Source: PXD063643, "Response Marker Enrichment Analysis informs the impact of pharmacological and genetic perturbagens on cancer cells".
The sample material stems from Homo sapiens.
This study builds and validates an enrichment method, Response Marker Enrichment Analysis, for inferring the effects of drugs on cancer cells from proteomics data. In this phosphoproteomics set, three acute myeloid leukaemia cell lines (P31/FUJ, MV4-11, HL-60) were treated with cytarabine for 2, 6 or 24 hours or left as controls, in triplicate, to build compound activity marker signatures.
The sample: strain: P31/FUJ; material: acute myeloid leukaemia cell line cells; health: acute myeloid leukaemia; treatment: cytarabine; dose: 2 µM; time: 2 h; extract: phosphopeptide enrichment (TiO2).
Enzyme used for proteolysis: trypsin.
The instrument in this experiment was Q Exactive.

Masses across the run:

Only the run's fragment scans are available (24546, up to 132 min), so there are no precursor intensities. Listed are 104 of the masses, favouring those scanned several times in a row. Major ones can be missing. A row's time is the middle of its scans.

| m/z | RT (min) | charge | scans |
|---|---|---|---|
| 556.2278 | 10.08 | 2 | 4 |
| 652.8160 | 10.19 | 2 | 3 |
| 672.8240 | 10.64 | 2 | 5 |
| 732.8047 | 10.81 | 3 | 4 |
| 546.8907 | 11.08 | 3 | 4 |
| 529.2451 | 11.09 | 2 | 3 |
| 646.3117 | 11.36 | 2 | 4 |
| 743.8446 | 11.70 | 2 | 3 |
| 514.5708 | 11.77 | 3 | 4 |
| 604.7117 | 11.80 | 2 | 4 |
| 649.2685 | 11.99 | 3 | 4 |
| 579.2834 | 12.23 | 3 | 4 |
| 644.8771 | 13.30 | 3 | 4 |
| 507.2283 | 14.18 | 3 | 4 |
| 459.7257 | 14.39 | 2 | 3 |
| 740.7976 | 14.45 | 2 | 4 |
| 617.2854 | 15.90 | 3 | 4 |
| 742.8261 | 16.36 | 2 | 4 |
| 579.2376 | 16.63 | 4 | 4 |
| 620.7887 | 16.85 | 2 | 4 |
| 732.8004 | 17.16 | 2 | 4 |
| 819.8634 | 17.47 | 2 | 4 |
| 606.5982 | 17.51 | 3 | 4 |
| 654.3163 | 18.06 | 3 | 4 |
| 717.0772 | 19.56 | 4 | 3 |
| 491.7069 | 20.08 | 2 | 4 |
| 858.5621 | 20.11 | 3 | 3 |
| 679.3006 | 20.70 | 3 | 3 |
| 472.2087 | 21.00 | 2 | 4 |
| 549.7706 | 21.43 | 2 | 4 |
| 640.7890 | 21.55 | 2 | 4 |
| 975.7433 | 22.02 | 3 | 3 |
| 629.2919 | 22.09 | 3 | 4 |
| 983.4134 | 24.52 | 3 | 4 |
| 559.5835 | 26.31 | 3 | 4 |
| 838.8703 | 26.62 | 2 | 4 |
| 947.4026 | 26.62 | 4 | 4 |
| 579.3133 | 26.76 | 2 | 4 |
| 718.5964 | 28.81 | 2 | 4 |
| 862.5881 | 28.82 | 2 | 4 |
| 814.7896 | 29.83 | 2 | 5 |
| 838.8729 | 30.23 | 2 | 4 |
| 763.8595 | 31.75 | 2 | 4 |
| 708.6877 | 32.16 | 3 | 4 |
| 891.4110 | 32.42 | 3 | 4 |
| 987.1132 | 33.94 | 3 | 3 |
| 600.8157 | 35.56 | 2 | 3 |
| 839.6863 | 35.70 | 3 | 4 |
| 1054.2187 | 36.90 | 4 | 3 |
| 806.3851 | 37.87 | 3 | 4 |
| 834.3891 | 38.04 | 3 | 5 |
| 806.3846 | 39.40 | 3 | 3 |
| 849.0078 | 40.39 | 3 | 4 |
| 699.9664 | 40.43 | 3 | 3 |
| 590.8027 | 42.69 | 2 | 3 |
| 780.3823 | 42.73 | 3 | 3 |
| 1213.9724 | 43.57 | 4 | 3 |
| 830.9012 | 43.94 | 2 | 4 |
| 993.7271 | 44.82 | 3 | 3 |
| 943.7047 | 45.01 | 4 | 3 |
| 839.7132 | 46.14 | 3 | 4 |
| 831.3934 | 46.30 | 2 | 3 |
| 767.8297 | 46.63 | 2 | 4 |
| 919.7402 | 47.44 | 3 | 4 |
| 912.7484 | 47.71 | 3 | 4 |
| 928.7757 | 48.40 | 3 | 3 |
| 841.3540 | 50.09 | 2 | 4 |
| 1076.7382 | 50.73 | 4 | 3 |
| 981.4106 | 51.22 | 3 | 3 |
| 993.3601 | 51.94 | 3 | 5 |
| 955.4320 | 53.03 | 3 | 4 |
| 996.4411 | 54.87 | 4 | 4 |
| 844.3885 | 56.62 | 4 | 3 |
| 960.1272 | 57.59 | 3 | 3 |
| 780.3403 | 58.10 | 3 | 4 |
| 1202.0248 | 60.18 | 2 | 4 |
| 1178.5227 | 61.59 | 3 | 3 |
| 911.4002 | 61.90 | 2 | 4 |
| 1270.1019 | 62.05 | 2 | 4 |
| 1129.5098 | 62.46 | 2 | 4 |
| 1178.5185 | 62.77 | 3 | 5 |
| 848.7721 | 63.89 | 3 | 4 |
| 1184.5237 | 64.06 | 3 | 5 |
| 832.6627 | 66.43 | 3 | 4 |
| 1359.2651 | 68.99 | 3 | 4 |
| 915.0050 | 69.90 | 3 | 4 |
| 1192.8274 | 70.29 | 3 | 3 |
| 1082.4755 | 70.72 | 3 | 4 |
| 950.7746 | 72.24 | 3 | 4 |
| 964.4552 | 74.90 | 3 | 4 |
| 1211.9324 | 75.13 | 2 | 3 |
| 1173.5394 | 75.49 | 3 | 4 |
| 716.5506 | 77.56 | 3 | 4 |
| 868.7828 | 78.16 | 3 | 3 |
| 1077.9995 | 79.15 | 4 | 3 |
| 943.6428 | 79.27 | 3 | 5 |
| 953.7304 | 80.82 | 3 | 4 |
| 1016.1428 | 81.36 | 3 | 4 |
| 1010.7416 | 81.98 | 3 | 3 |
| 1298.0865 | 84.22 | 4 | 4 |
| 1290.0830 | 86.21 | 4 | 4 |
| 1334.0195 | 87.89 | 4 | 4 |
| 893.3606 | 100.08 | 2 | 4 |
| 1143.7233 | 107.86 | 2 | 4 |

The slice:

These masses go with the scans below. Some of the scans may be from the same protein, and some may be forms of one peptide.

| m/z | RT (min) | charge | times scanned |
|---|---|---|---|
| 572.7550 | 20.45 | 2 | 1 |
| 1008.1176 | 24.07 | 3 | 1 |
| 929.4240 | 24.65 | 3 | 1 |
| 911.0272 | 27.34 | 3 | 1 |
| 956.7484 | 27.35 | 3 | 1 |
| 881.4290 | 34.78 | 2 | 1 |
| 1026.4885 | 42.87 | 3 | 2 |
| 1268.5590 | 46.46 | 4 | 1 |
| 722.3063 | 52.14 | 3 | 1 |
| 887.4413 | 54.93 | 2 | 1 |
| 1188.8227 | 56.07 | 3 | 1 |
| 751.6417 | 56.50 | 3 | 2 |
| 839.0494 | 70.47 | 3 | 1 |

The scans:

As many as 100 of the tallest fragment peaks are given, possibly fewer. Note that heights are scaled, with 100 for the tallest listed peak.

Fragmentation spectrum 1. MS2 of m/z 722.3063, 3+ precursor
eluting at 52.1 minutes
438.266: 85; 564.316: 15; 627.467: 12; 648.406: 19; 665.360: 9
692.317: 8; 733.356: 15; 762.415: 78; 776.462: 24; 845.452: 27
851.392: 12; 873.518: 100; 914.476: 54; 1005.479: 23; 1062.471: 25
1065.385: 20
What it could be: {"TVDSQGPT(ph)PVC(cam)T(ph)PTFLER": "weak, 55%", "TVDS(ph)QGPTPVC(cam)T(ph)PTFLER": "very weak, 20%", "T(ph)VDSQGPTPVC(cam)T(ph)PTFLER": "very weak, 10%"}
The doubt is over which residue is modified.
Protein: MKI67 FHA domain-interacting nucleolar phosphoprotein (NIFK, Q9BYG3)
Matched peaks (first sequence): y4+ at 564.32 | y5+ at 665.36 | y6+ at 762.42 | y7-H3PO4+ at 845.45 | y8-H3PO4+ at 1005.48 | b10+ at 1062.47

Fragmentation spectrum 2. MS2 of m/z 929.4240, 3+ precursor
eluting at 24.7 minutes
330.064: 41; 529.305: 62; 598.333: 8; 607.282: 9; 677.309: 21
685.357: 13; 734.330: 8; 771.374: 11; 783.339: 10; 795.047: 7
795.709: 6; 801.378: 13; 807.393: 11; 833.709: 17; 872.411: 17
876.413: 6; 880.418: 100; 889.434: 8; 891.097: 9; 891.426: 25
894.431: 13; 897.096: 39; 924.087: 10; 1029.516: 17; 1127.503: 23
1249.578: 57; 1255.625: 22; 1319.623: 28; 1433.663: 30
What it could be: {"SSLPLDHGSPAQENPESEKSS(ph)PAVSR": "strong, 85%", "SSLPLDHGSPAQENPESEKS(ph)SPAVSR": "very weak, 5%"}
The doubt is over which residue is modified.
Protein: DENN domain-containing protein 4C (DENND4C, Q5VZ89)
Matched peaks (first sequence): y5+ at 529.31 | y6-H3PO4+ at 598.33 | PLDHGS internal at 607.28 | y12++ at 677.31 | y7-H3PO4+ at 685.36 | y13++ at 734.33 | y7+ at 783.34 | b8+ at 807.39 | y23+++ at 833.71 | b9-H2O+ at 876.41 | b9+ at 894.43 | y10-H3PO4+ at 1029.52 | y10+ at 1127.50 | y12-H3PO4+ at 1255.63 | b13+ at 1319.62 | b14+ at 1433.66

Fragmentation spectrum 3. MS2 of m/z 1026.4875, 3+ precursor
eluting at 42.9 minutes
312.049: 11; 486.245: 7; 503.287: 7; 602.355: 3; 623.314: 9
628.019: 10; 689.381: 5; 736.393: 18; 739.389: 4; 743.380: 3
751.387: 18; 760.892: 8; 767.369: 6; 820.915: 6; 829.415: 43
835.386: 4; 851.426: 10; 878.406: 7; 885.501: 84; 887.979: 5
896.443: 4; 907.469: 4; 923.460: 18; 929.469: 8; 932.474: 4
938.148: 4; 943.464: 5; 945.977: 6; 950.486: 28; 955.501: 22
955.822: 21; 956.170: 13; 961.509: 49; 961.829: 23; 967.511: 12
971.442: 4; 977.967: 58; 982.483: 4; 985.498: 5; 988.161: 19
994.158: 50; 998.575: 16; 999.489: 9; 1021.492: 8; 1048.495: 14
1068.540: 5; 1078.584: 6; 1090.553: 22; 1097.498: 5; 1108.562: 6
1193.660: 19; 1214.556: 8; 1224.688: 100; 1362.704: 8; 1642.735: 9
What it could be: {"VKEEHLDVAS(ph)PDKASS(ph)PELPVSVENIK": "moderate, 65%", "VKEEHLDVASPDKAS(ph)S(ph)PELPVSVENIK": "very weak, 15%", "VKEEHLDVAS(ph)PDKAS(ph)SPELPVSVENIK": "very weak, 5%"}
The doubt is over which residue is modified.
Protein: Lethal(3)malignant brain tumor-like protein 2 (L3MBTL2, Q969R5)
Matched peaks (first sequence): y4+ at 503.29 | y5+ at 602.36 | b5+ at 623.31 | y6+ at 689.38 | b6+ at 736.39 | b14-H3PO4++ at 751.39 | b15-NH3++ at 835.39 | b7+ at 851.43 | b16-H3PO4++ at 878.41 | y8+ at 885.50 | b8-H2O+ at 932.47 | b8+ at 950.49 | y9+ at 998.58 | b10-H3PO4+ at 1090.55 | y11+ at 1224.69

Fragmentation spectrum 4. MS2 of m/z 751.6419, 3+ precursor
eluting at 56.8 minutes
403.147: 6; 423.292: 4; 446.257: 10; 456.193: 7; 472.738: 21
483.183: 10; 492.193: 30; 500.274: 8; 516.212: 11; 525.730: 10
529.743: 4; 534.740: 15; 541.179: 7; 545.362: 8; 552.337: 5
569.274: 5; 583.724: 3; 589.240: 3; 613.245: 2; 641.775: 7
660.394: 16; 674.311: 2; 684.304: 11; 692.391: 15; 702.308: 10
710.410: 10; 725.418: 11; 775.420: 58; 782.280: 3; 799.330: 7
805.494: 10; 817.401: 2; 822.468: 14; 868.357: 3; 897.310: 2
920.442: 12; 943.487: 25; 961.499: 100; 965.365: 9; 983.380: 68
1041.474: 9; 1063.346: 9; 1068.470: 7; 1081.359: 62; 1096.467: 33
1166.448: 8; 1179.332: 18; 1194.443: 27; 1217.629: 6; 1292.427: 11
What it could be: {"RGTGQS(ph)DDS(ph)DIWDDTALIK": "weak, 55%", "RGT(ph)GQSDDS(ph)DIWDDTALIK": "very weak, 35%"}
The doubt is over which residue is modified.
Protein: Survival motor neuron protein (SMN1, Q16637)
Matched peaks (first sequence): DDTA internal at 403.15 | y8-NH3++ at 472.74 | b10-H3PO4++ at 541.18 | y5+ at 545.36 | b6-H3PO4+ at 569.27 | y6+ at 660.39 | b7-H3PO4+ at 684.30 | y7+ at 775.42 | b7+ at 782.28 | b8-H3PO4+ at 799.33 | b8+ at 897.31 | y8-H2O+ at 943.49 | y8+ at 961.50 | b10-H3PO4+ at 1081.36 | b10+ at 1179.33 | b11-H3PO4+ at 1194.44 | b11+ at 1292.43

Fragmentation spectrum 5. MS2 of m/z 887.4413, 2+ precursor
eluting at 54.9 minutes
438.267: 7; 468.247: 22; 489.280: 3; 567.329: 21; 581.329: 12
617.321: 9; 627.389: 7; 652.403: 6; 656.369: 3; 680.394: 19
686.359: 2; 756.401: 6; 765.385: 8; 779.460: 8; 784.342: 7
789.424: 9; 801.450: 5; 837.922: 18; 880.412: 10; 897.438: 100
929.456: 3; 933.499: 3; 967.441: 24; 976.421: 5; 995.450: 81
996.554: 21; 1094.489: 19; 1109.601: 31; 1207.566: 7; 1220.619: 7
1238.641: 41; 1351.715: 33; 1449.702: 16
What it could be: {"VPQLEIVPNS(ph)AEERL": "very strong, 99%"}
Protein: Alpha-S1-casein (CSN1S1, P02662, Bos taurus), a common contaminant
Matched peaks: b4+ at 438.27 | PQLEI internal at 581.33 | y5+ at 617.32 | a6+ at 652.40 | b6+ at 680.39 | y6-H3PO4+ at 686.36 | b7+ at 779.46 | y14++ at 837.92 | y8-H3PO4+ at 897.44 | y9+ at 1094.49 | y10-H3PO4+ at 1109.60 | y10+ at 1207.57 | y11-H3PO4+ at 1238.64 | y12-H3PO4+ at 1351.72 | y12+ at 1449.70

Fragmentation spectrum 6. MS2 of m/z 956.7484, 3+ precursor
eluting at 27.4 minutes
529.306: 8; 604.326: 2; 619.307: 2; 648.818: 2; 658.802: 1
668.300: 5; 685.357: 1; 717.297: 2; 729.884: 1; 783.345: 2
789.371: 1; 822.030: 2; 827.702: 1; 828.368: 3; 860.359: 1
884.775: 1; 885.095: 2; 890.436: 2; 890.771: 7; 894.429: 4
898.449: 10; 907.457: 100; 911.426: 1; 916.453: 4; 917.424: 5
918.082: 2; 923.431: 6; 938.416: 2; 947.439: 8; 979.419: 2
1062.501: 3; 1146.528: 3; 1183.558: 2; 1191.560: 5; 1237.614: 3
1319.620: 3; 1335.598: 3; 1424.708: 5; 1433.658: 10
What it could be: {"SSLPLDHGSPAQENPES(ph)EKSS(ph)PAVSR with an M+2 precursor": "moderate, 70%", "SSLPLDHGSPAQENPES(ph)EKS(ph)SPAVSR with an M+2 precursor": "very weak, 15%", "anything else": "very weak, 15%"}
The doubt is over which residue is modified.
Protein: DENN domain-containing protein 4C (DENND4C, Q5VZ89)
Matched peaks (first sequence): y5+ at 529.31 | y12-H3PO4++ at 668.30 | y7-H3PO4+ at 685.36 | y12++ at 717.30 | y7+ at 783.35 | y23+++ at 860.36 | b9+ at 894.43 | y8+ at 911.43 | precursor-H3PO4+++ at 923.43 | b11+ at 1062.50 | b13+ at 1319.62 | y12-H3PO4+ at 1335.60 | b14+ at 1433.66

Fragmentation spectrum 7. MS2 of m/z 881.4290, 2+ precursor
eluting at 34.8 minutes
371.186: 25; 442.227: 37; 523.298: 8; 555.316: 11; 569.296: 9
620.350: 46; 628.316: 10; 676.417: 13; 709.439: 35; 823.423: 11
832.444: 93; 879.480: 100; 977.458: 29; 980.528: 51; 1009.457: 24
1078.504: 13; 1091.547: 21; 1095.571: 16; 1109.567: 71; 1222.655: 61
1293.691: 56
What it could be: {"DALAALETPGRPS(ph)QQK": "strong, 90%"}
Protein: DNA topoisomerase 2-binding protein 1 (TOPBP1, Q92547)
Matched peaks: b4+ at 371.19 | b5+ at 442.23 | b6+ at 555.32 | y5-H3PO4+ at 569.30 | precursor-H3PO4++ at 832.44 | y8-H3PO4+ at 879.48 | y8+ at 977.46 | y9-H3PO4+ at 980.53 | y9+ at 1078.50 | b11+ at 1095.57 | y10-H3PO4+ at 1109.57 | y11-H3PO4+ at 1222.66 | y12-H3PO4+ at 1293.69

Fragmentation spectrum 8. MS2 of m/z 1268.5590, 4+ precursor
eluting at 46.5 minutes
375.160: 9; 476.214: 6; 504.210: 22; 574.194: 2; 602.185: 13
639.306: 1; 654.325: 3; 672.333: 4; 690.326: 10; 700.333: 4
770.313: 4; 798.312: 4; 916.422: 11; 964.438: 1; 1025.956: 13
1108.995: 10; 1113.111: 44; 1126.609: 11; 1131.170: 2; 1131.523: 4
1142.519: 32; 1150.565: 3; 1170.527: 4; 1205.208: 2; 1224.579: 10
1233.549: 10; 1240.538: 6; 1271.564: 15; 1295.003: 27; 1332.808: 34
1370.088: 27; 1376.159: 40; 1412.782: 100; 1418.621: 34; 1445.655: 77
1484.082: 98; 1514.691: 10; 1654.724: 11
What it could be: no confident match

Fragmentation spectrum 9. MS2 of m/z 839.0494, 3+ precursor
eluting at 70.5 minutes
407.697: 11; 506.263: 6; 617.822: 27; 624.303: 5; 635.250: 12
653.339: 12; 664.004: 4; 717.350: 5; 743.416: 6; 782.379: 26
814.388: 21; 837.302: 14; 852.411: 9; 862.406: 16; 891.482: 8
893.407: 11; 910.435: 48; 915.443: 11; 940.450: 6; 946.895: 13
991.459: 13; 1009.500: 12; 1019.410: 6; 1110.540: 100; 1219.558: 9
What it could be: {"(pyro)-QKS(ph)LDSDLSDGPVTVQEFMEVK": "moderate, 70%", "(pyro)-QKSLDS(ph)DLSDGPVTVQEFMEVK": "very weak, 20%"}
The doubt is over which residue is modified.
Protein: ARF GTPase-activating protein GIT2 (GIT2, Q14161)
Matched peaks (first sequence): y4+ at 506.26 | b6-H3PO4+ at 624.30 | b5+ at 635.25 | y5+ at 653.34 | y6+ at 782.38 | b7+ at 837.30 | b8-H3PO4+ at 852.41 | y7-NH3+ at 893.41 | y7+ at 910.44 | y8+ at 1009.50 | b9-H2O+ at 1019.41 | y9+ at 1110.54

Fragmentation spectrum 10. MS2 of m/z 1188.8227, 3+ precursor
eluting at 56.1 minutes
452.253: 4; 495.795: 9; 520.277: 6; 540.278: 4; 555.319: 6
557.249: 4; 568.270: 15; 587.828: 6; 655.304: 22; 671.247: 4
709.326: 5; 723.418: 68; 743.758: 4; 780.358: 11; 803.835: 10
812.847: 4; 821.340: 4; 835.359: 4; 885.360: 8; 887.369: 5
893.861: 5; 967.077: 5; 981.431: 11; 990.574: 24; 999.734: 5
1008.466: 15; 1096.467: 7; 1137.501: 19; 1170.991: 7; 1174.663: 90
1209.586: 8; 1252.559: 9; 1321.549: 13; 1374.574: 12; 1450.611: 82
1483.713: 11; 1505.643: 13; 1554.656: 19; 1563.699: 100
What it could be: {"STEHLSPNDNENDTSYVIES(ph)DEDLEMEMLK": "strong, 90%"}
Protein: Bifunctional 3'-5' exonuclease/ATP-dependent helicase WRN (WRN, Q14191)
Matched peaks: y4+ at 520.28 | a5+ at 540.28 | b5+ at 568.27 | b6+ at 655.30 | y6+ at 780.36 | b15++ at 821.34 | b16-H2O++ at 893.86 | b9+ at 981.43 | y8+ at 1008.47 | y9+ at 1137.50 | y19++ at 1170.99 | y10+ at 1252.56 | b12-NH3+ at 1321.55 | y12-H3PO4+ at 1450.61 | b14+ at 1554.66 | y13-H3PO4+ at 1563.70

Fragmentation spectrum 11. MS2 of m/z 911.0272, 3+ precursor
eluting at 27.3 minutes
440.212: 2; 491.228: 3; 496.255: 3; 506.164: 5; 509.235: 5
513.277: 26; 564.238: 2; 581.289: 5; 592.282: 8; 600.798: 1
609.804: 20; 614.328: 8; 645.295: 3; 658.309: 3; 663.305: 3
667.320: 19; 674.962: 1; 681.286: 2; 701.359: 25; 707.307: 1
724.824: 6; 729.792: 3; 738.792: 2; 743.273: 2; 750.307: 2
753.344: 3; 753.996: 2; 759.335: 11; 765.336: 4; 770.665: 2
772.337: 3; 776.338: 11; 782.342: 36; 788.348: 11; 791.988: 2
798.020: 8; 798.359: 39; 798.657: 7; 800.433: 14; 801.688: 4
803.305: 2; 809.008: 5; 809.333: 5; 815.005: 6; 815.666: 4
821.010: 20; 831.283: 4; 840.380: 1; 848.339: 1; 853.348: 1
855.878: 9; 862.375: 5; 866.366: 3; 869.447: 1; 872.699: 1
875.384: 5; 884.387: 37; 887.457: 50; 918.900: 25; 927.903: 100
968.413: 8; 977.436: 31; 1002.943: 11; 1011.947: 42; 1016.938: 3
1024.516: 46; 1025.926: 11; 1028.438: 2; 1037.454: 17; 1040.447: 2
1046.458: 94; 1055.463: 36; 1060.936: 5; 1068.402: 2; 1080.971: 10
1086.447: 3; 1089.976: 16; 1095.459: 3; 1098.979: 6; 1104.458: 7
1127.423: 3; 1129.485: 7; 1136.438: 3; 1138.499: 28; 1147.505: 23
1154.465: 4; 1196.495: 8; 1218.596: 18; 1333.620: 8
What it could be: {"ATS(ph)PSSS(ph)VSGDFDDGHHSVSTPGPSR": "moderate, 80%", "AT(ph)SPSSS(ph)VSGDFDDGHHSVSTPGPSR": "very weak, 15%"}
The doubt is over which residue is modified.
Protein: Protein polybromo-1 (PBRM1, Q86U86)
Matched peaks (first sequence): y5-NH3+ at 496.26 | b5-H2O+ at 506.16 | y5+ at 513.28 | y11++ at 581.29 | y12-H2O++ at 600.80 | y12++ at 609.80 | y6+ at 614.33 | y13-H2O++ at 658.31 | y13++ at 667.32 | y7+ at 701.36 | y14++ at 724.82 | y15++ at 798.36 | y8+ at 800.43 | y16++ at 855.88 | y9-H2O+ at 869.45 | y17-H2O++ at 875.38 | y17++ at 884.39 | y9+ at 887.46 | y18-H2O++ at 918.90 | y18++ at 927.90 | y19++ at 977.44 | y20-H3PO4++ at 1011.95 | y10+ at 1024.52 | y21-H3PO4++ at 1055.46 | y20++ at 1060.94 | y21-H2O++ at 1095.46 | y22-H3PO4++ at 1098.98 | y21++ at 1104.46 | y23-H3PO4++ at 1147.51 | y23++ at 1196.50 | y12+ at 1218.60 | y13+ at 1333.62

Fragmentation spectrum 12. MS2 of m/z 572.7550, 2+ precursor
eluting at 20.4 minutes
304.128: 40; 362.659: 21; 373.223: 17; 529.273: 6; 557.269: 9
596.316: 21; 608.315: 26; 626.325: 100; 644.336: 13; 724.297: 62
What it could be: {"GTYVPSS(ph)PTR": "moderate, 70%", "GTYVPS(ph)SPTR": "very weak, 20%", "anything else": "very weak, 10%"}
The doubt is over which residue is modified.
Protein: WD repeat domain phosphoinositide-interacting protein 2 (WIPI2, Q9Y4P8)
Matched peaks (first sequence): b3-H2O+ at 304.13 | y6++ at 362.66 | y3+ at 373.22 | y5-H3PO4+ at 529.27 | y6-H3PO4+ at 626.33 | y6+ at 724.30

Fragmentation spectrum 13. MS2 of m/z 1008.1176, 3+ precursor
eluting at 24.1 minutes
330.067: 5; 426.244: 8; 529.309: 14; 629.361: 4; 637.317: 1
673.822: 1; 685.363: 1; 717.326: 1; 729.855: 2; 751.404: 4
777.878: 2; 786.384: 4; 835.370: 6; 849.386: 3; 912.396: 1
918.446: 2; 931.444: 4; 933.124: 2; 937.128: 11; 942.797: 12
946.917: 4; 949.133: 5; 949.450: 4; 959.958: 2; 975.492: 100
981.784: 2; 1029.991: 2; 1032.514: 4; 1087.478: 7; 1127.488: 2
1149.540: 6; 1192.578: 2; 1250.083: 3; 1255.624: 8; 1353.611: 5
What it could be: {"RS(ph)SLPLDHGSPAQENPESEKSS(ph)PAVSR": "very weak, 35%", "RSS(ph)LPLDHGSPAQENPESEKSS(ph)PAVSR": "very weak, 35%", "RS(ph)SLPLDHGSPAQENPESEKS(ph)SPAVSR": "very weak, 5%", "RSS(ph)LPLDHGSPAQENPESEKS(ph)SPAVSR": "very weak, 5%", "anything else": "very weak, 20%"}
The doubt is over which residue is modified.
Protein: DENN domain-containing protein 4C (DENND4C, Q5VZ89)
Matched peaks (first sequence): b4-H3PO4+ at 426.24 | y5+ at 529.31 | y7-H3PO4+ at 685.36 | b6-NH3+ at 717.33 | b7-H3PO4+ at 751.40 | b15-H3PO4++ at 786.38 | b15++ at 835.37 | b7+ at 849.39 | y17++ at 946.92 | b10-H3PO4+ at 1032.51 | y20++ at 1087.48 | y10+ at 1127.49 | y23++ at 1250.08 | y12-H3PO4+ at 1255.62 | y12+ at 1353.61

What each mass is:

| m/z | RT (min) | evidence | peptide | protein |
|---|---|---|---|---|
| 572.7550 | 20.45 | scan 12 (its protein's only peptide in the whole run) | GTYVPSS(ph)PTR (site uncertain) | WIPI2 (rests on one peptide) |
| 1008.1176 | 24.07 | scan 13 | RS(ph)SLPLDHGSPAQENPESEKSS(ph)PAVSR (site uncertain) | DENND4C |
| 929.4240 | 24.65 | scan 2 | SSLPLDHGSPAQENPESEKSS(ph)PAVSR (site uncertain) | DENND4C |
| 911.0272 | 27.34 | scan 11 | ATS(ph)PSSS(ph)VSGDFDDGHHSVSTPGPSR (site uncertain) | PBRM1 |
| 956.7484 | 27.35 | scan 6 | SSLPLDHGSPAQENPES(ph)EKSS(ph)PAVSR with an M+2 precursor (site uncertain) | DENND4C |
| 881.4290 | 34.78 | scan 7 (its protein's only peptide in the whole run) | DALAALETPGRPS(ph)QQK | TOPBP1 (rests on one peptide) |
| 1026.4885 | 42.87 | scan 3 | VKEEHLDVAS(ph)PDKASS(ph)PELPVSVENIK (site uncertain) | L3MBTL2 |
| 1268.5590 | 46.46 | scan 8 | unlabelled | - |
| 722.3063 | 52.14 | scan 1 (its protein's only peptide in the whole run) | TVDSQGPT(ph)PVC(cam)T(ph)PTFLER (site uncertain) | NIFK (rests on one peptide) |
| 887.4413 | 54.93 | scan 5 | VPQLEIVPNS(ph)AEERL | CSN1S1 of Bos taurus, a contaminant |
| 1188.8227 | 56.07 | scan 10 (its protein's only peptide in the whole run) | STEHLSPNDNENDTSYVIES(ph)DEDLEMEMLK | WRN (rests on one peptide) |
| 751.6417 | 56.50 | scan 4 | RGTGQS(ph)DDS(ph)DIWDDTALIK (site uncertain) | SMN1 |
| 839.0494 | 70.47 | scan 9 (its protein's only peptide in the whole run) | (pyro)-QKS(ph)LDSDLSDGPVTVQEFMEVK (site uncertain) | GIT2 (rests on one peptide) |

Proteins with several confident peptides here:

- Scans 2, 6 and 13: 2 peptides of DENN domain-containing protein 4C (DENND4C, Q5VZ89). These scans cover residues 1276-1302 of its 1909 residues.